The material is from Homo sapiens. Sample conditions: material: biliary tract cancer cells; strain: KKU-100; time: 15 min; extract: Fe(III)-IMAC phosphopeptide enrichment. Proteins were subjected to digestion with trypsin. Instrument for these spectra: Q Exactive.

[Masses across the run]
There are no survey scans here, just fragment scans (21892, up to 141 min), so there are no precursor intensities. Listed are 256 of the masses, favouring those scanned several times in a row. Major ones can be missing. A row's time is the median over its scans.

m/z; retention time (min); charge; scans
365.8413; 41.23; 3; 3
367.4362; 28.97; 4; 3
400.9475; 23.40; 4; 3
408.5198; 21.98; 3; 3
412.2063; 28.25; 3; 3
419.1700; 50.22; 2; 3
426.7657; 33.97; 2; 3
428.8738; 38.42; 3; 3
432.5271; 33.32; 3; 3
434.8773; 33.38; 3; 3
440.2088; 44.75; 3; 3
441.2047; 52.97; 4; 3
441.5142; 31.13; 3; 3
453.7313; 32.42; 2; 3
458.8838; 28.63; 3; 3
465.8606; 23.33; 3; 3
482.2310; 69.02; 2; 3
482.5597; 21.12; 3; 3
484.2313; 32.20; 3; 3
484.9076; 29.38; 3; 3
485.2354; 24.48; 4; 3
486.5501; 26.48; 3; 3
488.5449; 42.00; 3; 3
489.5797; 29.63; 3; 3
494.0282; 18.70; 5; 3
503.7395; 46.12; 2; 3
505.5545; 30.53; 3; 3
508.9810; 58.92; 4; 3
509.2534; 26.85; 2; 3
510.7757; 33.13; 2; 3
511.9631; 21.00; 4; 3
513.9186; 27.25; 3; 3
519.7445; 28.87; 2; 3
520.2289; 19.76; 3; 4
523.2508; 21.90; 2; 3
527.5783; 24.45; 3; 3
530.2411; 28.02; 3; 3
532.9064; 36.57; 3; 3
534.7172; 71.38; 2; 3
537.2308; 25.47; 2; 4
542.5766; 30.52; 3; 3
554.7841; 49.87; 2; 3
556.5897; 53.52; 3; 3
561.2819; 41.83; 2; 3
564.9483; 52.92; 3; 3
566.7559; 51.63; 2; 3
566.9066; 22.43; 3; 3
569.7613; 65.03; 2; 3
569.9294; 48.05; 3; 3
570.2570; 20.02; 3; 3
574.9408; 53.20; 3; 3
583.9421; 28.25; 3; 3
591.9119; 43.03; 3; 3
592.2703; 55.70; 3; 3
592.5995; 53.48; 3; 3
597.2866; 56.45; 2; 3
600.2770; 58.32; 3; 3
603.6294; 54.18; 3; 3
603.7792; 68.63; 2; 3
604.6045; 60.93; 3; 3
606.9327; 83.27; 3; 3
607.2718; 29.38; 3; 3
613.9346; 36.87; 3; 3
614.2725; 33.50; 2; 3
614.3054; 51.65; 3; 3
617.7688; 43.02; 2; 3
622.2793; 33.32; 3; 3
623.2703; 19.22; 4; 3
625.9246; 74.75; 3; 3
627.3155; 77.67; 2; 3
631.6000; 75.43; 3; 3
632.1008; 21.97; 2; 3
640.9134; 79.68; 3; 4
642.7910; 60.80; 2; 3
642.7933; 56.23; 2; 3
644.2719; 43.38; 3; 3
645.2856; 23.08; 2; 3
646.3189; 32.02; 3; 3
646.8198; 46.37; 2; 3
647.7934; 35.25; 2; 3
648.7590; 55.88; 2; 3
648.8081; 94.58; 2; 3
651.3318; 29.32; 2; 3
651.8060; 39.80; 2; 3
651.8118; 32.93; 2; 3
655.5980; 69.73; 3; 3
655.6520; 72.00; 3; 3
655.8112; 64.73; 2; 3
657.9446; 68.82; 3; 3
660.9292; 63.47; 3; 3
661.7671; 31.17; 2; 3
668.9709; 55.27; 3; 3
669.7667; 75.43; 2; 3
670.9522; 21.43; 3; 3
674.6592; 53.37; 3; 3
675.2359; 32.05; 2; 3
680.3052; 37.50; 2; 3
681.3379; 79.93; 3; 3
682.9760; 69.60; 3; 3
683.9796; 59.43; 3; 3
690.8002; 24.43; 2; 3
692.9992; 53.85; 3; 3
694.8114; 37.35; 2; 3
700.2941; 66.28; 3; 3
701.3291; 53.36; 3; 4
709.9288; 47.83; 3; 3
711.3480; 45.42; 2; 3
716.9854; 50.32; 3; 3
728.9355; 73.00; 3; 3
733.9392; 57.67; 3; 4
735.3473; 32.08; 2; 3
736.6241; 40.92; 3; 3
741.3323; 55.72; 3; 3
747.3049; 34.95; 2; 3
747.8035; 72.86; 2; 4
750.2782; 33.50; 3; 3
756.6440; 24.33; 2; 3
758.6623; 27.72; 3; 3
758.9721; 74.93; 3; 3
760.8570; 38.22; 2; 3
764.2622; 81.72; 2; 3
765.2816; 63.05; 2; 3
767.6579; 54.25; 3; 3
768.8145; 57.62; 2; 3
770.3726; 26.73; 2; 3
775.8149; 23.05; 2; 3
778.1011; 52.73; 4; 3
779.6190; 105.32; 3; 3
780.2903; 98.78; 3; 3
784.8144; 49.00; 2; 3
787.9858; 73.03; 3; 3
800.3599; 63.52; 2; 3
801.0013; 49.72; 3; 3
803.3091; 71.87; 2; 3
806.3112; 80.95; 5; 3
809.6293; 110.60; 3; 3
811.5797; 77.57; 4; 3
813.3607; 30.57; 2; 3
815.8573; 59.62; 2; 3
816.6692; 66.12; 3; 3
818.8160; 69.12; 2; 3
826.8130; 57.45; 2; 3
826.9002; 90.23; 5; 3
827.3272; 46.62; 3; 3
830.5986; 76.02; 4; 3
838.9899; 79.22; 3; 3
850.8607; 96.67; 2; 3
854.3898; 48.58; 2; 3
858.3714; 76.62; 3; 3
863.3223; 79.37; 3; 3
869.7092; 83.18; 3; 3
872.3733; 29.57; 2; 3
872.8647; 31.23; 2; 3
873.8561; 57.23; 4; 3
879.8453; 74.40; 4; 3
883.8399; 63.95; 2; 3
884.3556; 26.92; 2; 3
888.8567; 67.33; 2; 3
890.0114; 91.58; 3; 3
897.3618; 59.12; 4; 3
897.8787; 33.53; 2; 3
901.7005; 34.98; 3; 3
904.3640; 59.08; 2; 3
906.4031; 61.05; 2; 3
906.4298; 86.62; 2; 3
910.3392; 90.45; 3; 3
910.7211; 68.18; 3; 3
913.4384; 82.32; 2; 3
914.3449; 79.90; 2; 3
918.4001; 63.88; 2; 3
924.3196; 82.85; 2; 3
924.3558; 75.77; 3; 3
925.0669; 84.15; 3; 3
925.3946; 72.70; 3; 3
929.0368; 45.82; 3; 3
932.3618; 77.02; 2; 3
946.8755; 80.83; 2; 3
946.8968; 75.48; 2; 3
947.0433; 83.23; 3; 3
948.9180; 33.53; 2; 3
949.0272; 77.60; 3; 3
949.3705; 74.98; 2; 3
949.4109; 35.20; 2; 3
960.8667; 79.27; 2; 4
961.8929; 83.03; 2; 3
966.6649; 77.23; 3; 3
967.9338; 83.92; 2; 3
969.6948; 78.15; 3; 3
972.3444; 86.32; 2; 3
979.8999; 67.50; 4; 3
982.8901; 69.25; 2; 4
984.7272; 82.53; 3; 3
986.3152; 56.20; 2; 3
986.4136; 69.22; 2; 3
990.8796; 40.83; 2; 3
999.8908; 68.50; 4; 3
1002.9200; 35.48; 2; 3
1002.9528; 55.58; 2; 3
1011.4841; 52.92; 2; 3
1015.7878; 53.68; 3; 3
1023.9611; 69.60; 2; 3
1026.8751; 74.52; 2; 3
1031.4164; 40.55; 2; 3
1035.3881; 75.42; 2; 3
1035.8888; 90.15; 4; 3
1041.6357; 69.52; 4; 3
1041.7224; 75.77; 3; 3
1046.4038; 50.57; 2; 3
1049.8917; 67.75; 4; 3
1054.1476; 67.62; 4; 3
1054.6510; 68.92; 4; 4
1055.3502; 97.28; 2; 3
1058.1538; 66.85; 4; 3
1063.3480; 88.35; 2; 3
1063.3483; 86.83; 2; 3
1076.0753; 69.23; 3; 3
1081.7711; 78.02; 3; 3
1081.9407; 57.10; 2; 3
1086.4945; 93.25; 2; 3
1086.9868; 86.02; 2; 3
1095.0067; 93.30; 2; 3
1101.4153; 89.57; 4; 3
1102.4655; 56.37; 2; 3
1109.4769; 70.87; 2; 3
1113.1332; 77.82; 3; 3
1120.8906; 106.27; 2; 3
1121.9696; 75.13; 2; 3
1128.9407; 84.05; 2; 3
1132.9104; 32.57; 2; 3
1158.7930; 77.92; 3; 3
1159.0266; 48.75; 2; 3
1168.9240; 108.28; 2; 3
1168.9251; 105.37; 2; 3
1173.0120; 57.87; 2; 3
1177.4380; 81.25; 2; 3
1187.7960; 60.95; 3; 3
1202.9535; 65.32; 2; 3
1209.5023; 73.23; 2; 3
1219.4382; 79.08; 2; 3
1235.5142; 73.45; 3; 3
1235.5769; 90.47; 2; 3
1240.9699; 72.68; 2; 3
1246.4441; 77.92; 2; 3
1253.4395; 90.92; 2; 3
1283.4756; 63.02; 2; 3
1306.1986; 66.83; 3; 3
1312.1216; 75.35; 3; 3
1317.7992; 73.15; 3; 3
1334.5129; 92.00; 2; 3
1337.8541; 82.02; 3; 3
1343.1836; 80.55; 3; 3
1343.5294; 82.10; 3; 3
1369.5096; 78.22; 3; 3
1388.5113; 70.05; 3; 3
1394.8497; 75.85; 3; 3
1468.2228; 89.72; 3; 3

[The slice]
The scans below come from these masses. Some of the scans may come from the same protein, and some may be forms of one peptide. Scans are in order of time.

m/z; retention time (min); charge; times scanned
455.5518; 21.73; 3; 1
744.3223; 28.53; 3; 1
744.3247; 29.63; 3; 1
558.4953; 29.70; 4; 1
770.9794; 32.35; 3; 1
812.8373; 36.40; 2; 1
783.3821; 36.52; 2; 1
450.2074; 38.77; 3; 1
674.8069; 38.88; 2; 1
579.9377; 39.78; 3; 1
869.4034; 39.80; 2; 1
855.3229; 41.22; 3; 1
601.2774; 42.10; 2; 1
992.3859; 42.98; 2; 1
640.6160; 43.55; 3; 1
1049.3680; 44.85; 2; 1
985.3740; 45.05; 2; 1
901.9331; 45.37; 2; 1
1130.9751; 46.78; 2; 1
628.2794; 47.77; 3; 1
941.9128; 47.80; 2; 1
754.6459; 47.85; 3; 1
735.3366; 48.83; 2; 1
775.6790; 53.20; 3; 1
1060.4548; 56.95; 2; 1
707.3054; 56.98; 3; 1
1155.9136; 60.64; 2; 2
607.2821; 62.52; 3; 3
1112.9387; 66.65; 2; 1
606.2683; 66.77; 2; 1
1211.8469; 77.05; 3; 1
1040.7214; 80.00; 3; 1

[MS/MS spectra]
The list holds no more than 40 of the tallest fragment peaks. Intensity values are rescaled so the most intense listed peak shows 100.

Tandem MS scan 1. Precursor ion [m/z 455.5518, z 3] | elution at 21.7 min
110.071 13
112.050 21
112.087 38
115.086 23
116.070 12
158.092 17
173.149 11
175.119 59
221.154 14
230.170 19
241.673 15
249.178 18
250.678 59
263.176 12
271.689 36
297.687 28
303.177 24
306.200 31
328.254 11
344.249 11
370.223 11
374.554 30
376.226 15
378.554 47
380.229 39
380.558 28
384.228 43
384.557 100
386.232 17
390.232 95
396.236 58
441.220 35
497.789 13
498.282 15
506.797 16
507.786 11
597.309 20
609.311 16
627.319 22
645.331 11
Ions assigned:
ion	m/z
y1	175.12
y2	303.18
b2++	271.69
y1-NH3	158.09
b2-NH3++	263.18
b3-H3PO4++	306.20
Imm-R-NH3	112.09
cleaved tag	230.17
Possible sequences:
#1 [TMT6plex]-RRS[Phospho]VSS[Phospho]QR, 70%
#2 [TMT6plex]-RRS[Phospho]VS[Phospho]SQR, 20%
#3 [TMT6plex]-RRSVS[Phospho]S[Phospho]QR, 10%
From: Bcl-2-associated transcription factor 1 (BCLAF1, Q9NYF8)

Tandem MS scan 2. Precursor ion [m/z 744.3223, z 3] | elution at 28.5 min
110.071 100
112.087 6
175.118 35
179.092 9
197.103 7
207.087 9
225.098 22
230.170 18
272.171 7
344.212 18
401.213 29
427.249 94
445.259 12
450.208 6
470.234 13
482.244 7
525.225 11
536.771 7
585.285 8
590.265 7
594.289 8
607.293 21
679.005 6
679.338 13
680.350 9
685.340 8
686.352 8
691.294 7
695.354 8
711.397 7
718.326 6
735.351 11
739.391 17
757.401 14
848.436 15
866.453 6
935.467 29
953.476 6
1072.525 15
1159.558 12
Ions assigned:
ion	m/z
y1	175.12
y3	401.21
b1	344.21
b2	525.23
y4-H3PO4	470.23
y5-H3PO4	607.29
y6-H3PO4	735.35
y7-H3PO4	848.44
y8-H3PO4	935.47
y9-H3PO4	1072.53
y9-H3PO4++	536.77
y10-H3PO4	1159.56
b2-H3PO4	427.25
b4-H2O	691.29
b5-H3PO4	739.39
b7-H3PO4++	482.24
a3	594.29
internal HS-CO	197.10
internal HS-H2O	207.09
internal HS	225.10
internal PSQH	450.21
Imm-H	110.07
Imm-R-NH3	112.09
cleaved tag	230.17
Possible sequences:
#1 [TMT6plex]-NT[Phospho]PSQHSHSIQHS[Phospho]PER, 80%
#2 [TMT6plex]-NTPSQHS[Phospho]HSIQHS[Phospho]PER, 10%
#3 [TMT6plex]-NTPS[Phospho]QHSHSIQHS[Phospho]PER, 10%
From: Bcl-2-associated transcription factor 1 (BCLAF1, Q9NYF8)

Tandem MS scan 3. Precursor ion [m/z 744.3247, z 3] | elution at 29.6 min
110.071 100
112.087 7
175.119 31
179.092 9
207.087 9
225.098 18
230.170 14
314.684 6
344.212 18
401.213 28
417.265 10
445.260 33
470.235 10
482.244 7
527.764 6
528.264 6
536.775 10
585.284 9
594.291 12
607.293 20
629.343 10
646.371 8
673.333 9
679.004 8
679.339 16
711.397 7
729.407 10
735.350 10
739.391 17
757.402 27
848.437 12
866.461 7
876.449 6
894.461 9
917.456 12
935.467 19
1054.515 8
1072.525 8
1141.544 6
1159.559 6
Ions assigned:
ion	m/z
y1	175.12
y3	401.21
b1	344.21
b2	445.26
b4	629.34
b5	757.40
b6	894.46
y4-H3PO4	470.24
y5-H3PO4	607.29
y6-H3PO4	735.35
y7-H3PO4	848.44
y8-H3PO4	935.47
y9-H3PO4	1072.53
b5-H2O	739.39
b6-H2O	876.45
b7-H3PO4++	482.24
b9-H3PO4++	594.29
a2	417.27
a5	729.41
a6	866.46
internal HS-H2O	207.09
internal HS	225.10
Imm-H	110.07
Imm-R-NH3	112.09
cleaved tag	230.17
Possible sequences:
#1 [TMT6plex]-NTPSQHS[Phospho]HSIQHS[Phospho]PER, 98%
From: Bcl-2-associated transcription factor 1 (BCLAF1, Q9NYF8)

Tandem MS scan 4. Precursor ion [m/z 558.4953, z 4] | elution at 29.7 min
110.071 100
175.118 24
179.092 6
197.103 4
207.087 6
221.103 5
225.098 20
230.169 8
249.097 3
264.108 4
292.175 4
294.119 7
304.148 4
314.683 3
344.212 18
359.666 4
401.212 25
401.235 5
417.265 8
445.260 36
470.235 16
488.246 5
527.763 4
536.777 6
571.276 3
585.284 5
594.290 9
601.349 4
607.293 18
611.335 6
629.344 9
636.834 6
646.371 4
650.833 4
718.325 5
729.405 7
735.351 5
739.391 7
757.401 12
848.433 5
Same neutral mass as scan 3, in a different charge state and at about the same time. A modification may sit on another residue here, which would move the fragments between the two sites. The peaks in common include that scan's b1, b2, b4, b5, y1 and y3.
Ions assigned:
ion	m/z
y1	175.12
y3	401.21
b1	344.21
b2	445.26
b4	629.34
b5	757.40
y4-H3PO4	470.24
y5-H3PO4	607.29
y5-H3PO4++	304.15
y6-H3PO4	735.35
y7-H3PO4	848.43
b4-H2O	611.34
b5-H2O	739.39
b9-H3PO4++	594.29
b10-H3PO4++	650.83
a2	417.27
a4	601.35
a5	729.41
internal HS-CO	197.10
internal HS-H2O	207.09
internal HS	225.10
Imm-H	110.07
cleaved tag	230.17
Possible sequences:
#1 [TMT6plex]-NTPSQHSHS[Phospho]IQHS[Phospho]PER, 50%
#2 [TMT6plex]-NTPSQHS[Phospho]HSIQHS[Phospho]PER, 45%
From: Bcl-2-associated transcription factor 1 (BCLAF1, Q9NYF8)

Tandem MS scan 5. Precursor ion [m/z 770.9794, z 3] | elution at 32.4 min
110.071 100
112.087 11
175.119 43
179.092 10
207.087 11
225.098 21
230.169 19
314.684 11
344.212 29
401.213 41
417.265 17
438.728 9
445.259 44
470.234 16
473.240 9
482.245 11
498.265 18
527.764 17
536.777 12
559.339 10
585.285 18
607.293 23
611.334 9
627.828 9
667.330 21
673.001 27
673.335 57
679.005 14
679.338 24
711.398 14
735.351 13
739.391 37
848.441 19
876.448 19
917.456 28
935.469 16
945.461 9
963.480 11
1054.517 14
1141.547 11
Relative to scan 3, this peptide measures about 79.96 Da heavier. The peaks in common include that scan's b1, b2, y1 and y3.
Ions assigned:
ion	m/z
y1	175.12
y3	401.21
b1	344.21
b2	445.26
y4-H3PO4	470.23
y5-H3PO4	607.29
y6-H3PO4	735.35
y7-H3PO4	848.44
b4-H3PO4	611.33
b5-H3PO4	739.39
b6-H3PO4	876.45
b6-H3PO4++	438.73
b7-H3PO4	963.48
b7-H3PO4++	482.25
a2	417.27
internal HS-H2O	207.09
internal HS	225.10
Imm-H	110.07
Imm-R-NH3	112.09
cleaved tag	230.17
Possible sequences:
#1 [TMT6plex]-NTPS[Phospho]QHSHS[Phospho]IQHS[Phospho]PER, 55%
#2 [TMT6plex]-NTPS[Phospho]QHS[Phospho]HSIQHS[Phospho]PER, 45%
From: Bcl-2-associated transcription factor 1 (BCLAF1, Q9NYF8)

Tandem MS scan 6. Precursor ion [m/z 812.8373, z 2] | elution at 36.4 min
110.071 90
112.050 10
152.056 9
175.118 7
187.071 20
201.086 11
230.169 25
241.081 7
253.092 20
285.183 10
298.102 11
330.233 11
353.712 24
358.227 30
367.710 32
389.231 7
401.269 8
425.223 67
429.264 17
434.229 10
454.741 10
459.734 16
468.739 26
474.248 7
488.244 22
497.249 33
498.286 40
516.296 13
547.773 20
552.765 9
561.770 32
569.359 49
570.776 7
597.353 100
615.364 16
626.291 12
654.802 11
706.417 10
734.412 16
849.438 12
Ions assigned:
ion	m/z
b1	358.23
b2	429.26
y2-H2O	201.09
b3-H3PO4	498.29
b4-H3PO4	597.35
b5-H3PO4	734.41
b6-H3PO4	849.44
b6-H3PO4++	425.22
b7-H3PO4++	468.74
b8-H3PO4++	497.25
b9-H3PO4++	561.77
b10-H3PO4++	626.29
b11-H3PO4++	654.80
a1	330.23
a2	401.27
internal GE	187.07
internal HD	253.09
Imm-H	110.07
cleaved tag	230.17
Possible sequences:
#1 [TMT6plex]-QAS[Phospho]VHDSGEEGEA, 98%
From: Protein phosphatase Slingshot homolog 3 (SSH3, Q8TE77)

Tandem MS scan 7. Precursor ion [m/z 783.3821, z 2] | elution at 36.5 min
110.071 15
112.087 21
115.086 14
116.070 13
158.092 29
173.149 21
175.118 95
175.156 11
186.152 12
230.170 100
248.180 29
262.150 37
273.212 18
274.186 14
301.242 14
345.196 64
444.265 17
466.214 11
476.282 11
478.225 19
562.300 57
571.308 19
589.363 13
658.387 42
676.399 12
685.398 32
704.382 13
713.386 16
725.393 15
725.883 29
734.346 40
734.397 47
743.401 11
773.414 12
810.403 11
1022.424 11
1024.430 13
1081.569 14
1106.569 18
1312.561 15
Ions assigned:
ion	m/z
y1	175.12
y2	262.15
b2	444.27
b5	743.40
y1-NH3	158.09
b5-H2O	725.39
a1	301.24
precursor-H3PO4++	734.40
Imm-H	110.07
Imm-R-NH3	112.09
cleaved tag	230.17
Possible sequences:
#1 [TMT6plex]-VDGEIS[Phospho]ASHVSR, 50%
#2 [TMT6plex]-VDGEISAS[Phospho]HVSR, 25%
#3 [TMT6plex]-DVGEIS[Phospho]ASHVSR, 10%
From: Ropporin-1A (ROPN1, Q9HAT0), if the peptide is right

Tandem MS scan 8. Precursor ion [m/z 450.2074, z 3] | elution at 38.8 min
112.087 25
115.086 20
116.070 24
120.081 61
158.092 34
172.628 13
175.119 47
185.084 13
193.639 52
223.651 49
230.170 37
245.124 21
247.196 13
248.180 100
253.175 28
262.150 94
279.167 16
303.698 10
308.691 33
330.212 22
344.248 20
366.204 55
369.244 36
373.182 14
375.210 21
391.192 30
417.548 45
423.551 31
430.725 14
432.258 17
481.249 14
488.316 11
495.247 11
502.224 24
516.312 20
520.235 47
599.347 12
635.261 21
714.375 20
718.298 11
Ions assigned:
ion	m/z
y1	175.12
y2	262.15
y3	391.19
y4	520.24
y5	635.26
b1++	193.64
y1-NH3	158.09
y2-NH3	245.12
y3-H2O	373.18
y4-H2O	502.22
y6-H3PO4	718.30
b2-NH3	516.31
b3-H3PO4++	308.69
b4-H3PO4++	366.20
b5-H3PO4++	430.73
b6-H3PO4++	495.25
precursor-H3PO4+++	417.55
Imm-R-NH3	112.09
Imm-F	120.08
cleaved tag	230.17
Possible sequences:
#1 [TMT6plex]-RFT[Phospho]DEESR, 99%
From: Bcl-2-associated transcription factor 1 (BCLAF1, Q9NYF8)

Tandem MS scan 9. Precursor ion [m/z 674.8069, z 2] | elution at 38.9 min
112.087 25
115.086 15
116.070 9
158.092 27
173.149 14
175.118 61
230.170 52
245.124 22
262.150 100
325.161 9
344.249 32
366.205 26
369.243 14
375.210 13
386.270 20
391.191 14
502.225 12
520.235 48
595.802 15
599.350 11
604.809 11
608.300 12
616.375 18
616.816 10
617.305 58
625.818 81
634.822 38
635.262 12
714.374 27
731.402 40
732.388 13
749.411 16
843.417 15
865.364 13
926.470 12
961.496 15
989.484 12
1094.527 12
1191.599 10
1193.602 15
Same neutral mass as scan 8, in a different charge state and at about the same time. Shared peaks include that scan's y1, y2, y3, y4 and y5.
Ions assigned:
ion	m/z
y1	175.12
y2	262.15
y3	391.19
y4	520.24
y5	635.26
b1	386.27
y1-NH3	158.09
y2-NH3	245.12
y4-H2O	502.23
y7-H3PO4	865.36
b3-H3PO4	616.38
b4-H3PO4	731.40
b4-H3PO4++	366.21
b6-H3PO4	989.48
precursor-H3PO4++	625.82
Imm-R-NH3	112.09
cleaved tag	230.17
Possible sequences:
#1 [TMT6plex]-RFT[Phospho]DEESR, 99%
From: Bcl-2-associated transcription factor 1 (BCLAF1, Q9NYF8)

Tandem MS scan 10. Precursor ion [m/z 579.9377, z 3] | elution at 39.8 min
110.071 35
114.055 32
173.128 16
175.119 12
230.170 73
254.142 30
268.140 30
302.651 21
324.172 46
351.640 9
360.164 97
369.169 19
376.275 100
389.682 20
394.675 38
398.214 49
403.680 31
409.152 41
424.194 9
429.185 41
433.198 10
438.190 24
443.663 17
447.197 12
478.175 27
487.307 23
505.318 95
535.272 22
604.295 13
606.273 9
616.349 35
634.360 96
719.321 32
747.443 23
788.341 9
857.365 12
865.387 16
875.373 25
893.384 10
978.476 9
Ions assigned:
ion	m/z
y1	376.28
y2	505.32
y3	634.36
y4	747.44
b1	114.06
b3	398.21
b4	535.27
b4++	268.14
b5++	351.64
b6++	409.15
y2-H2O	487.31
y3-H2O	616.35
b5-H3PO4	604.30
b5-H3PO4++	302.65
b6-H3PO4	719.32
b6-H3PO4++	360.16
b7-H3PO4++	403.68
b7-H2O++	443.66
b8-H3PO4	893.38
b8-H3PO4++	447.20
Imm-H	110.07
cleaved tag	230.17
Possible sequences:
#1 [Acetyl]-AQRHS[Phospho]DSSLEEK[TMT6plex], 99%
From: Rho guanine nucleotide exchange factor 16 (ARHGEF16, Q5VV41)

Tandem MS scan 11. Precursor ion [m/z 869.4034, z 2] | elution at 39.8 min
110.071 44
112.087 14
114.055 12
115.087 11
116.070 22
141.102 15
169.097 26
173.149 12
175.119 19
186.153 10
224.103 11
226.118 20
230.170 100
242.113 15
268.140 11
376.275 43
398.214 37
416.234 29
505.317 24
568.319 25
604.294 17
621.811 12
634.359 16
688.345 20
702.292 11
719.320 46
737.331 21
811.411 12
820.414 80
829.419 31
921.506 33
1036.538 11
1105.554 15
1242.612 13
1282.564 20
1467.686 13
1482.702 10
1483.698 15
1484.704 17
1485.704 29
The same neutral mass as scan 10, at another charge and at about the same time. Recurring here: scan 10's b1, b3, y1, y2 and y3.
Ions assigned:
ion	m/z
y1	376.28
y2	505.32
y3	634.36
y6	921.51
y7	1036.54
b1	114.06
b2	242.11
b3	398.21
y8-H3PO4	1105.55
y9-H3PO4	1242.61
y9-H3PO4++	621.81
b2-H2O	224.10
b5-H3PO4	604.29
b6-H3PO4	719.32
precursor-H3PO4++	820.41
Imm-H	110.07
Imm-R-NH3	112.09
cleaved tag	230.17
Possible sequences:
#1 [Acetyl]-AQRHS[Phospho]DSSLEEK[TMT6plex], 95%
From: Rho guanine nucleotide exchange factor 16 (ARHGEF16, Q5VV41)

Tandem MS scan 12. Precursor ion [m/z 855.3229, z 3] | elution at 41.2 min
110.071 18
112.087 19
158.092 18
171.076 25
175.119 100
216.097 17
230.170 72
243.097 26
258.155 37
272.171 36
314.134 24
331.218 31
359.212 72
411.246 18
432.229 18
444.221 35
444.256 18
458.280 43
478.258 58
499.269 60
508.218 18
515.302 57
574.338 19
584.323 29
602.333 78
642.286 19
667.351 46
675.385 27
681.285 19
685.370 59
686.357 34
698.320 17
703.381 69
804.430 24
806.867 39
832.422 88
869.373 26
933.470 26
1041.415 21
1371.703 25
Ions assigned:
ion	m/z
y1	175.12
y4	508.22
b1	359.21
b2	458.28
b3	515.30
b4	602.33
b5	703.38
b6	832.42
b7	933.47
y1-NH3	158.09
y2-CH4SO	258.16
y4-CH4SO	444.22
b4-H2O	584.32
b5-H2O	685.37
a1	331.22
a4	574.34
a5	675.39
a6	804.43
internal SQ	216.10
Imm-R-NH3	112.09
cleaved tag	230.17
Possible sequences:
#1 [TMT6plex]-EVGSTETSQDGDAS[Phospho]SS[Phospho]EGEM[Oxidation]R, 25%
#2 [TMT6plex]-EVGSTETSQDGDASS[Phospho]S[Phospho]EGEM[Oxidation]R, 25%
#3 [TMT6plex]-EVGSTETSQDGDAS[Phospho]S[Phospho]SEGEM[Oxidation]R, 20%
#4 [TMT6plex]-EVGSTETS[Phospho]QDGDAS[Phospho]SSEGEM[Oxidation]R, 10%
From: PHD finger protein 23 (PHF23, Q9BUL5), if the peptide is right

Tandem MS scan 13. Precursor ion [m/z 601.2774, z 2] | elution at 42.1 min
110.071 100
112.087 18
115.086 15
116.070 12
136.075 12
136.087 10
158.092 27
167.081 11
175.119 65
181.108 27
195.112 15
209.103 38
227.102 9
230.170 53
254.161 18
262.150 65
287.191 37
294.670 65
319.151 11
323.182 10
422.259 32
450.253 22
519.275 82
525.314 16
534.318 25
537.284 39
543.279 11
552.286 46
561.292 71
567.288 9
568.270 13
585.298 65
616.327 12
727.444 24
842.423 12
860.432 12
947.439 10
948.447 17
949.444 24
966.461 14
Ions assigned:
ion	m/z
y1	175.12
y2	262.15
y5	585.30
b1	287.19
b2	450.25
y1-NH3	158.09
y5-H2O	567.29
y5-NH3	568.27
b3-H3PO4	519.28
b4-H3PO4	616.33
b6-H3PO4	842.42
a2	422.26
precursor-H3PO4++	552.29
internal PP	195.11
internal PE	227.10
Imm-R-NH3	112.09
Imm-Y	136.08
cleaved tag	230.17
Possible sequences:
#1 [TMT6plex]-GYS[Phospho]PPESR, 99%
From: Isoform 3 of E3 ubiquitin-protein ligase TRIP12 (TRIP12, Q14669-3)

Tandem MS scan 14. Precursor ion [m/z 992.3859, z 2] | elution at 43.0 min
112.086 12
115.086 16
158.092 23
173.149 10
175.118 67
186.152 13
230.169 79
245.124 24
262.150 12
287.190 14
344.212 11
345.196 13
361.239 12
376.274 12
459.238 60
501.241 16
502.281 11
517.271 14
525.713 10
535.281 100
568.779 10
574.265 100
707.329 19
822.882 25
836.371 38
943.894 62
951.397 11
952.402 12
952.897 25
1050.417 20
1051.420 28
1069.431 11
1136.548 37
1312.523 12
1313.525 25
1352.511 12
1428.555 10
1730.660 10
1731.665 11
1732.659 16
Ions assigned:
ion	m/z
y1	175.12
y2	262.15
y5	535.28
y7	707.33
y8	836.37
y9	951.40
b1	287.19
b2	344.21
b3	459.24
b4	574.27
y1-NH3	158.09
y2-NH3	245.12
y5-H2O	517.27
y12-H3PO4	1312.52
b8-H3PO4	1050.42
Imm-R-NH3	112.09
cleaved tag	230.17
y9 iso1	952.40
Possible sequences:
#1 [TMT6plex]-GGDDYS[Phospho]EDEGDSSVSR, 99%
From: HAUS augmin-like complex subunit 7 (HAUS7, Q99871)

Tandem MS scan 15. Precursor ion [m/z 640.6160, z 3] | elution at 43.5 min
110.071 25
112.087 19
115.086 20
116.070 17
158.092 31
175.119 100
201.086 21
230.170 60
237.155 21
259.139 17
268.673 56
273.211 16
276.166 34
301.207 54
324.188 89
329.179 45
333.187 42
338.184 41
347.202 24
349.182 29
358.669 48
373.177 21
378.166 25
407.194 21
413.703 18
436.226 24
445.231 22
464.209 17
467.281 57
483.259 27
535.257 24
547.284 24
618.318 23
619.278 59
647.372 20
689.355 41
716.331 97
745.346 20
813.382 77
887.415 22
Ions assigned:
ion	m/z
y1	175.12
y2	276.17
y3	347.20
y5	547.28
y6	618.32
y7	689.36
b2++	237.16
b4++	378.17
y1-NH3	158.09
y2-NH3	259.14
y9-CH4SO	887.42
b4-H3PO4++	329.18
b6-H3PO4++	436.23
Imm-R-NH3	112.09
cleaved tag	230.17
Possible sequences:
#1 [TMT6plex]-SRS[Phospho]DVDM[Oxidation]DAAAEATR, 90%
#2 [TMT6plex]-S[Phospho]RSDVDM[Oxidation]DAAAEATR, 5%
From: Rho guanine nucleotide exchange factor 11 (ARHGEF11, O15085)

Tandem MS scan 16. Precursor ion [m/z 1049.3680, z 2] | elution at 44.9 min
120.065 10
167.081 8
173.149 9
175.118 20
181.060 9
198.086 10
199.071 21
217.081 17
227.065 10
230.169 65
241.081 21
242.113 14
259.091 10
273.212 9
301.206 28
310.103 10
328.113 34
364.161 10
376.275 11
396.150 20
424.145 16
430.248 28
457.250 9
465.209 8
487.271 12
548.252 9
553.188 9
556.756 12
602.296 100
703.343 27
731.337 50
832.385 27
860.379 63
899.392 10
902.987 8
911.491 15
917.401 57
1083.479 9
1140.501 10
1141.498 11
Ions assigned:
ion	m/z
y1	120.07
b1	301.21
b2	430.25
b3	487.27
b4	602.30
b5	731.34
b6	860.38
b7	917.40
y2-H2O	217.08
b7-H2O	899.39
b9-H3PO4	1083.48
b10-H3PO4	1140.50
a1	273.21
a5	703.34
a6	832.39
internal EE-H2O	241.08
internal EE	259.09
cleaved tag	230.17
b10-H3PO4 iso1	1141.50
Possible sequences:
#1 [TMT6plex]-AEGDEEGPS[Phospho]GAS[Phospho]EEEDT, 90%
#2 [TMT6plex]-AEGDEEGPS[Phospho]GASEEEDT[Phospho], 5%
From: Tripartite motif-containing protein 44 (TRIM44, Q96DX7)

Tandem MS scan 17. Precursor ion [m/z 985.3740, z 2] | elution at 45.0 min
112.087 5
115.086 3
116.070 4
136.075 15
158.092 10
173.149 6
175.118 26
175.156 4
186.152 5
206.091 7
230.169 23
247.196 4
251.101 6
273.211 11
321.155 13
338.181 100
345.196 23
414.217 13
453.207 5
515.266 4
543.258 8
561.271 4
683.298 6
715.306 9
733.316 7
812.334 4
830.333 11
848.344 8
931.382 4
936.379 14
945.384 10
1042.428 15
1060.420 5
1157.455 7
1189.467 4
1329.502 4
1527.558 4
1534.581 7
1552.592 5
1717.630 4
Ions assigned:
ion	m/z
y1	175.12
y2	338.18
y3	453.21
y5	683.30
y6	812.33
y8	1042.43
y9	1157.46
y11	1329.50
b1	345.20
y1-NH3	158.09
y2-NH3	321.16
y13-H3PO4	1527.56
b2-H3PO4	414.22
b3-H3PO4	543.26
b5-H3PO4	715.31
b6-H3PO4	830.33
b7-H3PO4	931.38
b8-H3PO4	1060.42
b9-H3PO4	1189.47
b12-H3PO4	1534.58
precursor-H3PO4++	936.38
Imm-R-NH3	112.09
Imm-Y	136.08
cleaved tag	230.17
Possible sequences:
#1 [TMT6plex]-DS[Phospho]EGDDTEETEDYR, 99%
From: Bcl-2-associated transcription factor 1 (BCLAF1, Q9NYF8)

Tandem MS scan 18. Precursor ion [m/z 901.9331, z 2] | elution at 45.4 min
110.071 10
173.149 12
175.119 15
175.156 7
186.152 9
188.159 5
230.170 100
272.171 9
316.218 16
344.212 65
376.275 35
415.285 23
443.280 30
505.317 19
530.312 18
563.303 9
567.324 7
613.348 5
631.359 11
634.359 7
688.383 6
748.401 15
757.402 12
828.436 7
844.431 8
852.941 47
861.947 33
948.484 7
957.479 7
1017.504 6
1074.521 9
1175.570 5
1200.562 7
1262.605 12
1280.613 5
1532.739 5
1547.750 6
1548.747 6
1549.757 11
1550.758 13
Ions assigned:
ion	m/z
y1	376.28
y2	505.32
y3	634.36
y4	748.40
y6	948.48
b1	344.21
b2	443.28
b3	530.31
b4	631.36
b5	688.38
y7-H3PO4	1017.50
y8-H3PO4	1074.52
y9-H3PO4	1175.57
y10-H3PO4	1262.61
b4-H2O	613.35
b6-H3PO4	757.40
b7-H3PO4	828.44
b8-H3PO4	957.48
b10-H3PO4	1200.56
a1	316.22
a2	415.29
precursor-H3PO4++	852.94
cleaved tag	230.17
Possible sequences:
#1 [TMT6plex]-NVSTGS[Phospho]AENEEK[TMT6plex], 99%
From: C-Jun-amino-terminal kinase-interacting protein 4 (SPAG9, O60271)

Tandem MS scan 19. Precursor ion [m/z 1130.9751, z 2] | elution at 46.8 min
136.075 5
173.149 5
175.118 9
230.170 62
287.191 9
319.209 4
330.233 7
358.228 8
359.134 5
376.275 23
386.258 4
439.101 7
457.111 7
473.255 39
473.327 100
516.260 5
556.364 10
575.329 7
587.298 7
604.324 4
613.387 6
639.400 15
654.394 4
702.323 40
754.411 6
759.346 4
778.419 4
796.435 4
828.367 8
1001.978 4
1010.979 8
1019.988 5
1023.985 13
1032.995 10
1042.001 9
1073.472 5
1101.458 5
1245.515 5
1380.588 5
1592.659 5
Ions assigned:
ion	m/z
y1	376.28
y2	473.33
b1	287.19
b2	358.23
b3	473.26
b4	587.30
b5	702.32
b6	759.35
y3-H3PO4	556.36
b7-H3PO4	828.37
b10-H3PO4	1101.46
b12-H3PO4	1245.52
a2	330.23
Imm-Y	136.08
cleaved tag	230.17
Possible sequences:
#1 [TMT6plex]-GADNDGS[Phospho]GSESGYTT[Phospho]PK[TMT6plex], 45%
#2 [TMT6plex]-GADNDGSGS[Phospho]ESGYTT[Phospho]PK[TMT6plex], 25%
#3 [TMT6plex]-GADNDGSGSES[Phospho]GYTT[Phospho]PK[TMT6plex], 10%
#4 [TMT6plex]-GADNDGSGSESGYT[Phospho]T[Phospho]PK[TMT6plex], 10%
From: FMR1-interacting protein NUFIP2 (NUFIP2, Q7Z417)

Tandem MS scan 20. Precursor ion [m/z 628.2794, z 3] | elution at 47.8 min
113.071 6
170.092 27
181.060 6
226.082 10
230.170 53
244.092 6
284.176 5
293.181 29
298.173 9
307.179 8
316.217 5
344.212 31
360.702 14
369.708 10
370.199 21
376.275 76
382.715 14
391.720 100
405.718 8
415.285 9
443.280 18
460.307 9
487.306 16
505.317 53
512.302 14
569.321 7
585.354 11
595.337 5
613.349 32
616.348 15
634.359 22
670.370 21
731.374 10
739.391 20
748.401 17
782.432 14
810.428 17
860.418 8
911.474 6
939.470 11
Against scan 18, the neutral mass is about 79.96 Da heavier. The peaks in common include scan 18's b1, b2, y1, y2, y3 and y4.
Ions assigned:
ion	m/z
y1	376.28
y2	505.32
y3	634.36
y4	748.40
b1	344.21
b2	443.28
y2-H2O	487.31
y3-H2O	616.35
y4-NH3	731.37
y5-NH3	860.42
b3-H3PO4	512.30
b4-H3PO4	613.35
b5-H3PO4	670.37
a1	316.22
a2	415.29
internal EN-H2O	226.08
internal EN	244.09
cleaved tag	230.17
Possible sequences:
#1 [TMT6plex]-NVS[Phospho]TGS[Phospho]AENEEK[TMT6plex], 90%
#2 [TMT6plex]-NVST[Phospho]GS[Phospho]AENEEK[TMT6plex], 5%
From: C-Jun-amino-terminal kinase-interacting protein 4 (SPAG9, O60271)

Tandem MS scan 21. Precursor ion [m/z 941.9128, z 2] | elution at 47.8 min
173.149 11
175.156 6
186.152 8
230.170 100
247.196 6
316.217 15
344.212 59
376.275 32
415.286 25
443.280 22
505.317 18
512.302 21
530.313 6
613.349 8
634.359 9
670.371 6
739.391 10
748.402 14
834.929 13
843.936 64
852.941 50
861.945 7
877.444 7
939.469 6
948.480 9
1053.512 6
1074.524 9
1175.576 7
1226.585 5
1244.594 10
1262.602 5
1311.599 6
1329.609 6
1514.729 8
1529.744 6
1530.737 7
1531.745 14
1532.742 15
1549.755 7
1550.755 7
The same neutral mass as scan 20, at another charge and at about the same time. The peaks in common include scan 20's b1, b2, y1, y2, y3 and y4.
Ions assigned:
ion	m/z
y1	376.28
y2	505.32
y3	634.36
y4	748.40
y5	877.44
y6	948.48
b1	344.21
b2	443.28
y8-H3PO4	1074.52
y9-H3PO4	1175.58
b3-H3PO4	512.30
b4-H3PO4	613.35
b5-H3PO4	670.37
a1	316.22
a2	415.29
cleaved tag	230.17
Possible sequences:
#1 [TMT6plex]-NVS[Phospho]TGS[Phospho]AENEEK[TMT6plex], 70%
#2 [TMT6plex]-NVST[Phospho]GS[Phospho]AENEEK[TMT6plex], 30%
From: C-Jun-amino-terminal kinase-interacting protein 4 (SPAG9, O60271)

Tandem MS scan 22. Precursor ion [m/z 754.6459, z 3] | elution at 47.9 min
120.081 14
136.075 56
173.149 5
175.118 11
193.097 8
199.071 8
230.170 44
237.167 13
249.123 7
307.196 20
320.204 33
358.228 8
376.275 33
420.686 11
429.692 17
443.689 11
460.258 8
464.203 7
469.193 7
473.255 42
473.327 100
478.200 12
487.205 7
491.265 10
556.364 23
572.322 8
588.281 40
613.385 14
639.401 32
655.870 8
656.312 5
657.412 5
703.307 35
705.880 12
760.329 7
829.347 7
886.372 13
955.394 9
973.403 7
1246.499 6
Ions assigned:
ion	m/z
y1	376.28
y2	473.33
y2++	237.17
b2	358.23
b3	473.26
b4	588.28
b5	703.31
b6	760.33
y3-H2O	556.36
y4-H2O	657.41
b7-H3PO4	829.35
b8-H3PO4	886.37
b9-H3PO4	973.40
b12-H3PO4	1246.50
Imm-Y	136.08
cleaved tag	230.17
Possible sequences:
#1 [TMT6plex]-GADN[Deamidated]DGS[Phospho]GSESGY[Phospho]TTPK[TMT6plex], 30%
From: FMR1-interacting protein NUFIP2 (NUFIP2, Q7Z417), if the peptide is right

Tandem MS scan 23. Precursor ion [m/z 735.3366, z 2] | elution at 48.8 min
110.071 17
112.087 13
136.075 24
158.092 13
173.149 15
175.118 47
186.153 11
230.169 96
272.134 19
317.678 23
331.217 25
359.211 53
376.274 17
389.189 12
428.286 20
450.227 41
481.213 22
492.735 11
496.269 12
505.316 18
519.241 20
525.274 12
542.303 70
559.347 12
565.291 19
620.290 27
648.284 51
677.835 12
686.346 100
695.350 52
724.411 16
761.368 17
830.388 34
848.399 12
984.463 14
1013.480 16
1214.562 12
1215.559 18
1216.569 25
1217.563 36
Ions assigned:
ion	m/z
y1	175.12
y5	542.30
b1	359.21
b2	519.24
b3	648.28
b4	761.37
y1-NH3	158.09
y2-NH3	272.13
y5-NH3	525.27
y7-H3PO4	724.41
y9-H3PO4	1013.48
b5-H3PO4	830.39
b7-H3PO4	984.46
a1	331.22
a3	620.29
precursor-H3PO4++	686.35
Imm-R-NH3	112.09
cleaved tag	230.17
Possible sequences:
#1 [TMT6plex]-EC[Carbamidomethyl]ELS[Phospho]PGVNR, 99%
From: Serrate RNA effector molecule homolog (SRRT, Q9BXP5)

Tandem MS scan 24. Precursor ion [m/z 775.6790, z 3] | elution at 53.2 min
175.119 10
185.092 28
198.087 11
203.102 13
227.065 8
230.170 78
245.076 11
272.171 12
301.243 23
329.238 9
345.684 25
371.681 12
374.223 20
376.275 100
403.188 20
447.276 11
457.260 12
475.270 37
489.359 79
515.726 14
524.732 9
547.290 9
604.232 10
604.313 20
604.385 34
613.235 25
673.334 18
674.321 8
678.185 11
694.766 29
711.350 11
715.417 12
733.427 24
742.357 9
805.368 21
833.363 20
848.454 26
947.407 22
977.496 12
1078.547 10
Ions assigned:
ion	m/z
y1	376.28
y2	489.36
y3	604.39
y4	733.43
y5	848.45
y6	977.50
y7	1078.55
b2	374.22
b3	475.27
b4	604.31
y4-H2O	715.42
b3-H2O	457.26
b5-H3PO4	673.33
b6-H3PO4	833.36
b7-H3PO4	947.41
a3	447.28
internal TT-H2O	185.09
internal TT	203.10
internal ED-H2O	227.07
internal ED	245.08
cleaved tag	230.17
Possible sequences:
#1 [TMT6plex]-GSTES[Phospho]C[Carbamidomethyl]NTTTEDEDLK[TMT6plex], 95%
From: Isoform 9 of Calcium/calmodulin-dependent protein kinase type II subunit gamma (CAMK2G, Q13555-9) (or a close relative)

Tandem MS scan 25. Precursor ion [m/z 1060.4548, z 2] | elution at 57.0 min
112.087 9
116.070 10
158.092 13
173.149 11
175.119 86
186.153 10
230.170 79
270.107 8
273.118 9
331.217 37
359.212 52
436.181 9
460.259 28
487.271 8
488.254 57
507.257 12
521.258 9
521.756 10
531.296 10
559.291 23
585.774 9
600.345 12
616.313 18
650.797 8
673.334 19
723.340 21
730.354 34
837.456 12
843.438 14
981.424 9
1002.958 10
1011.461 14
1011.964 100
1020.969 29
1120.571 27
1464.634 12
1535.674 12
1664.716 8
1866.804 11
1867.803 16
Ions assigned:
ion	m/z
y1	175.12
y6	723.34
y8	981.42
b1	359.21
b2	488.25
b3	559.29
b4	616.31
b5	673.33
b6	730.35
b7	843.44
y1-NH3	158.09
y2-NH3	273.12
y3-NH3	436.18
a1	331.22
a2	460.26
a3	531.30
precursor-H3PO4++	1011.46
Imm-R-NH3	112.09
cleaved tag	230.17
Possible sequences:
#1 [TMT6plex]-EEAGGGIS[Phospho]EEEAAQYDR, 99%
From: SUMO-activating enzyme subunit 1 (SAE1, Q9UBE0)

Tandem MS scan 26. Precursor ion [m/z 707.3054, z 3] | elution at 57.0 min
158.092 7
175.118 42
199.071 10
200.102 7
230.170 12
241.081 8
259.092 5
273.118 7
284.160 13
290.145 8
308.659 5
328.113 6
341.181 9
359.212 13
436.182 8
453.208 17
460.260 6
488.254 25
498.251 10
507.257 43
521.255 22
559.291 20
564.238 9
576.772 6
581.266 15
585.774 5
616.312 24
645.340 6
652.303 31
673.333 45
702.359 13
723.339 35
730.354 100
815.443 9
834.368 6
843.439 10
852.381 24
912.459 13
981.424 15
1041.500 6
Same neutral mass as scan 25, at another charge and at about the same time. Shared peaks include scan 25's b3, b4, b5, b6, b7, y1, y6 and y8.
Ions assigned:
ion	m/z
y1	175.12
y2	290.15
y3	453.21
y4	581.27
y5	652.30
y6	723.34
y7	852.38
y8	981.42
b1	359.21
b2	488.25
b3	559.29
b4	616.31
b5	673.33
b6	730.35
b7	843.44
y1-NH3	158.09
y2-NH3	273.12
y3-NH3	436.18
y4-NH3	564.24
y7-H2O	834.37
b8-H3PO4	912.46
b9-H3PO4	1041.50
a2	460.26
a5	645.34
a6	702.36
a7	815.44
internal AQ	200.10
internal EE-H2O	241.08
internal EE	259.09
cleaved tag	230.17
Possible sequences:
#1 [TMT6plex]-EEAGGGIS[Phospho]EEEAAQYDR, 99%
From: SUMO-activating enzyme subunit 1 (SAE1, Q9UBE0)

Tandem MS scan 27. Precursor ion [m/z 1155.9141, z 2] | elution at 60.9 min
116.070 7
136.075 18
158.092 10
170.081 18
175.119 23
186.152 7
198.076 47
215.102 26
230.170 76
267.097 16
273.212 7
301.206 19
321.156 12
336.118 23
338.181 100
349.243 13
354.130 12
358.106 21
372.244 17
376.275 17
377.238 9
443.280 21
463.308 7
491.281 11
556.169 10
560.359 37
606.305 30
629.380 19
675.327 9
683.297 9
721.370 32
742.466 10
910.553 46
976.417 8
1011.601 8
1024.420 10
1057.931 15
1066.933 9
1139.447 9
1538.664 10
Compared with scan 17, this peptide measures about 341.08 Da heavier. Shared peaks include scan 17's y1, y2 and y5.
Ions assigned:
ion	m/z
y1	175.12
y2	338.18
y5	683.30
b1	377.24
b2	491.28
b3	606.31
y1-NH3	158.09
y2-NH3	321.16
y8-H3PO4	1024.42
y9-H3PO4	1139.45
b4-H3PO4	675.33
b7-H3PO4	976.42
a1	349.24
Imm-Y	136.08
cleaved tag	230.17
Possible sequences:
#1 [TMT6plex]-FNDS[Phospho]EGDDT[Phospho]EETEDYR, 95%
From: Bcl-2-associated transcription factor 1 (BCLAF1, Q9NYF8)

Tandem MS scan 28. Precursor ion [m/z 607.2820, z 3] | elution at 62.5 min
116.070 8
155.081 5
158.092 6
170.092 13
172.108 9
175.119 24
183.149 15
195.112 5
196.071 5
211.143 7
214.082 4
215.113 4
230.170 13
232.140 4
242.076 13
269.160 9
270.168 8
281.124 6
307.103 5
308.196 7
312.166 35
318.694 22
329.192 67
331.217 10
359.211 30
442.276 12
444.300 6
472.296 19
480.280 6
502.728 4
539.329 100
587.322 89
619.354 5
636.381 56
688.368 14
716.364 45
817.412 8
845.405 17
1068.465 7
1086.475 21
Ions assigned:
ion	m/z
y1	175.12
y2	232.14
y3	329.19
y4	442.28
y5	539.33
y5++	270.17
y6	636.38
y6++	318.69
b1	359.21
b2	472.30
b3	587.32
b4	716.36
b5	845.41
y1-NH3	158.09
y2-NH3	215.11
y3-NH3	312.17
y6-NH3	619.35
b8-H3PO4	1086.48
a1	331.22
a2	444.30
a4	688.37
a5	817.41
internal PG	155.08
internal PL-CO	183.15
internal PP	195.11
internal PL	211.14
internal PPL	308.20
cleaved tag	230.17
Possible sequences:
#1 [TMT6plex]-ELDEEGS[Phospho]DPPLPGR, 99%
From: Protein cholesin (CHLSN, Q9BRJ6)

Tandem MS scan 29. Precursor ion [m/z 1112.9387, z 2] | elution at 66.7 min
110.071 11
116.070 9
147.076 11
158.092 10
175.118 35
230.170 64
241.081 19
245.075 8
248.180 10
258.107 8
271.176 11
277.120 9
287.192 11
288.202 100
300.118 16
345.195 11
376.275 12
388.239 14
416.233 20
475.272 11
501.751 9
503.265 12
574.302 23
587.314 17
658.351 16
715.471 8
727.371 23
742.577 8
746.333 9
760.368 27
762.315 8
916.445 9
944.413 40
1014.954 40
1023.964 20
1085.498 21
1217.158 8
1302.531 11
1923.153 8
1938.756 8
Ions assigned:
ion	m/z
y1	175.12
y2	288.20
y5	587.31
y6	658.35
b1	287.19
b2	416.23
b3	503.27
b4	574.30
b6	760.37
y1-NH3	158.09
y2-NH3	271.18
y7-H3PO4	727.37
y10-H3PO4	1085.50
b8-H3PO4	944.41
b11-H3PO4	1302.53
a2	388.24
a3	475.27
internal AAD	258.11
internal PSD	300.12
cleaved tag	230.17
Possible sequences:
#1 [TMT6plex]-GESAADS[Phospho]DGWDS[Phospho]APSDLR, 99%
From: PHD finger protein 23 (PHF23, Q9BUL5)

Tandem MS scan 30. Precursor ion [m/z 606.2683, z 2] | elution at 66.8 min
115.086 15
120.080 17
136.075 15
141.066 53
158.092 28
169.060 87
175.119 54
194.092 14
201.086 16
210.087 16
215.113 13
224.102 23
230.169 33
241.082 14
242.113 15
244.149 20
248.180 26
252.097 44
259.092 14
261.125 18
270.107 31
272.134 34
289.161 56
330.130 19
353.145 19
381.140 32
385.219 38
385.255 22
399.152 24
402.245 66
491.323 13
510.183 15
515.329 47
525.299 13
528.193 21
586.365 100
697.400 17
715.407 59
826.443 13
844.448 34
Ions assigned:
ion	m/z
y1	175.12
y3	289.16
y4	402.25
y5	515.33
y6	586.37
y7	715.41
y8	844.45
y1-NH3	158.09
y2-NH3	215.11
y3-NH3	272.13
y4-NH3	385.22
y7-H2O	697.40
y8-H2O	826.44
b2-H2O	169.06
b3-H3PO4	270.11
b4-H3PO4	399.15
b5-H3PO4	528.19
internal EA	201.09
internal EE-H2O	241.08
internal EE	259.09
internal EEA	330.13
Possible sequences:
#1 [Acetyl]-SGT[Phospho]EEAILGGR, 55%
#2 [Acetyl]-S[Phospho]GTEEAILGGR, 45%
From: DNA repair protein RAD52 homolog (RAD52, P43351)

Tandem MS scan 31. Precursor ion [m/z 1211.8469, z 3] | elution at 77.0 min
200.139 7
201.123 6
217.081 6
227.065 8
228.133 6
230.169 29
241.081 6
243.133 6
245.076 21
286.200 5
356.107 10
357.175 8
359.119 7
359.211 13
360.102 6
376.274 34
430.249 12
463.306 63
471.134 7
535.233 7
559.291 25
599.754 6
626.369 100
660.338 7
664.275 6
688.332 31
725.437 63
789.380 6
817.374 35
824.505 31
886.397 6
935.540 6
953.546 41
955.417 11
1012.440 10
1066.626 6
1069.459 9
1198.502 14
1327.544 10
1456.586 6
Ions assigned: none made
Possible sequences: none found

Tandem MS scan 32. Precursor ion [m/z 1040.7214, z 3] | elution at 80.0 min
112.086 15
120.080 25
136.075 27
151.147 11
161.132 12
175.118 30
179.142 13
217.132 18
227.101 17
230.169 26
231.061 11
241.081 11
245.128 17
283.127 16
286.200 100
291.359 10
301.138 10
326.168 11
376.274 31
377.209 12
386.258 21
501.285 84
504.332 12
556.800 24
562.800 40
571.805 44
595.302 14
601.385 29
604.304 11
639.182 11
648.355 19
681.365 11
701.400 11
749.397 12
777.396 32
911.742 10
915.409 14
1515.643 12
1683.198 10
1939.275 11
Ions assigned: none made
Possible sequences: unassigned

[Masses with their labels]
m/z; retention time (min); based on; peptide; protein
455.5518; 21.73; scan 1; [TMT6plex]-RRS[Phospho]VSS[Phospho]QR (site uncertain); BCLAF1
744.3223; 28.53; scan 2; [TMT6plex]-NT[Phospho]PSQHSHSIQHS[Phospho]PER (site uncertain); BCLAF1
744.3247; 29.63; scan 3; [TMT6plex]-NTPSQHS[Phospho]HSIQHS[Phospho]PER; BCLAF1
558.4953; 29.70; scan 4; [TMT6plex]-NTPSQHSHS[Phospho]IQHS[Phospho]PER (site uncertain); BCLAF1
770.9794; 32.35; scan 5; [TMT6plex]-NTPS[Phospho]QHSHS[Phospho]IQHS[Phospho]PER (site uncertain); BCLAF1
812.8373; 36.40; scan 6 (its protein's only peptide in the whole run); [TMT6plex]-QAS[Phospho]VHDSGEEGEA; SSH3 (rests on one peptide)
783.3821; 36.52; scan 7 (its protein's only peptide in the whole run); [TMT6plex]-VDGEIS[Phospho]ASHVSR (only a guess); ROPN1, if the peptide is right (rests on one peptide)
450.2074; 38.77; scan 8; [TMT6plex]-RFT[Phospho]DEESR; BCLAF1
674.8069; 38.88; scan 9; [TMT6plex]-RFT[Phospho]DEESR; BCLAF1
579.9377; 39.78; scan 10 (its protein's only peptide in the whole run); [Acetyl]-AQRHS[Phospho]DSSLEEK[TMT6plex]; ARHGEF16 (rests on one peptide)
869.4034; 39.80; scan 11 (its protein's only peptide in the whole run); [Acetyl]-AQRHS[Phospho]DSSLEEK[TMT6plex]; ARHGEF16 (rests on one peptide)
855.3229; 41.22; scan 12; [TMT6plex]-EVGSTETSQDGDAS[Phospho]SS[Phospho]EGEM[Oxidation]R (only a guess); PHF23, if the peptide is right
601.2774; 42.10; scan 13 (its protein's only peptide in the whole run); [TMT6plex]-GYS[Phospho]PPESR; TRIP12 (rests on one peptide)
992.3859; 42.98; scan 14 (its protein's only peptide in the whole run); [TMT6plex]-GGDDYS[Phospho]EDEGDSSVSR; HAUS7 (rests on one peptide)
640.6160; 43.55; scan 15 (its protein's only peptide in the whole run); [TMT6plex]-SRS[Phospho]DVDM[Oxidation]DAAAEATR (site uncertain); ARHGEF11 (rests on one peptide)
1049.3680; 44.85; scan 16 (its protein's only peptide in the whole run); [TMT6plex]-AEGDEEGPS[Phospho]GAS[Phospho]EEEDT (site uncertain); TRIM44 (rests on one peptide)
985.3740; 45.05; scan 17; [TMT6plex]-DS[Phospho]EGDDTEETEDYR; BCLAF1
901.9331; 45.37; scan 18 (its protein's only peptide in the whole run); [TMT6plex]-NVSTGS[Phospho]AENEEK[TMT6plex]; SPAG9 (rests on one peptide)
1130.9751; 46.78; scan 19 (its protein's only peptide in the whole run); [TMT6plex]-GADNDGS[Phospho]GSESGYTT[Phospho]PK[TMT6plex] (site uncertain); NUFIP2 (rests on one peptide)
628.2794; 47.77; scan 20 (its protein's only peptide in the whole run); [TMT6plex]-NVS[Phospho]TGS[Phospho]AENEEK[TMT6plex] (site uncertain); SPAG9 (rests on one peptide)
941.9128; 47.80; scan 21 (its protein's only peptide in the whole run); [TMT6plex]-NVS[Phospho]TGS[Phospho]AENEEK[TMT6plex] (site uncertain); SPAG9 (rests on one peptide)
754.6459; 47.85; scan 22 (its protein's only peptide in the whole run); [TMT6plex]-GADN[Deamidated]DGS[Phospho]GSESGY[Phospho]TTPK[TMT6plex] (only a guess); NUFIP2, if the peptide is right (rests on one peptide)
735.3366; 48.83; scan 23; [TMT6plex]-EC[Carbamidomethyl]ELS[Phospho]PGVNR; SRRT
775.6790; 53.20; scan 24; [TMT6plex]-GSTES[Phospho]C[Carbamidomethyl]NTTTEDEDLK[TMT6plex]; CAMK2G (or a close relative)
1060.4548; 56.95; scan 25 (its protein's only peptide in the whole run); [TMT6plex]-EEAGGGIS[Phospho]EEEAAQYDR; SAE1 (rests on one peptide)
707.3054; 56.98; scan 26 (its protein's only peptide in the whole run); [TMT6plex]-EEAGGGIS[Phospho]EEEAAQYDR; SAE1 (rests on one peptide)
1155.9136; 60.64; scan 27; [TMT6plex]-FNDS[Phospho]EGDDT[Phospho]EETEDYR; BCLAF1
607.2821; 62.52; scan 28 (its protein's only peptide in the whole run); [TMT6plex]-ELDEEGS[Phospho]DPPLPGR; CHLSN (rests on one peptide)
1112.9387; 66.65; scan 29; [TMT6plex]-GESAADS[Phospho]DGWDS[Phospho]APSDLR; PHF23
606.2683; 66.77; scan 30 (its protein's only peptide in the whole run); [Acetyl]-SGT[Phospho]EEAILGGR (site uncertain); RAD52 (rests on one peptide)
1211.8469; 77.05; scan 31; no label; -
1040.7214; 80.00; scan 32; no label; -

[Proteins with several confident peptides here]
- Scans 1, 2, 3, 4, 5, 8, 9, 17 and 27: 5 peptides of Bcl-2-associated transcription factor 1 (BCLAF1, Q9NYF8). These scans cover residues 117-124, 256-271, 339-346 and 394-409 of its 920 residues.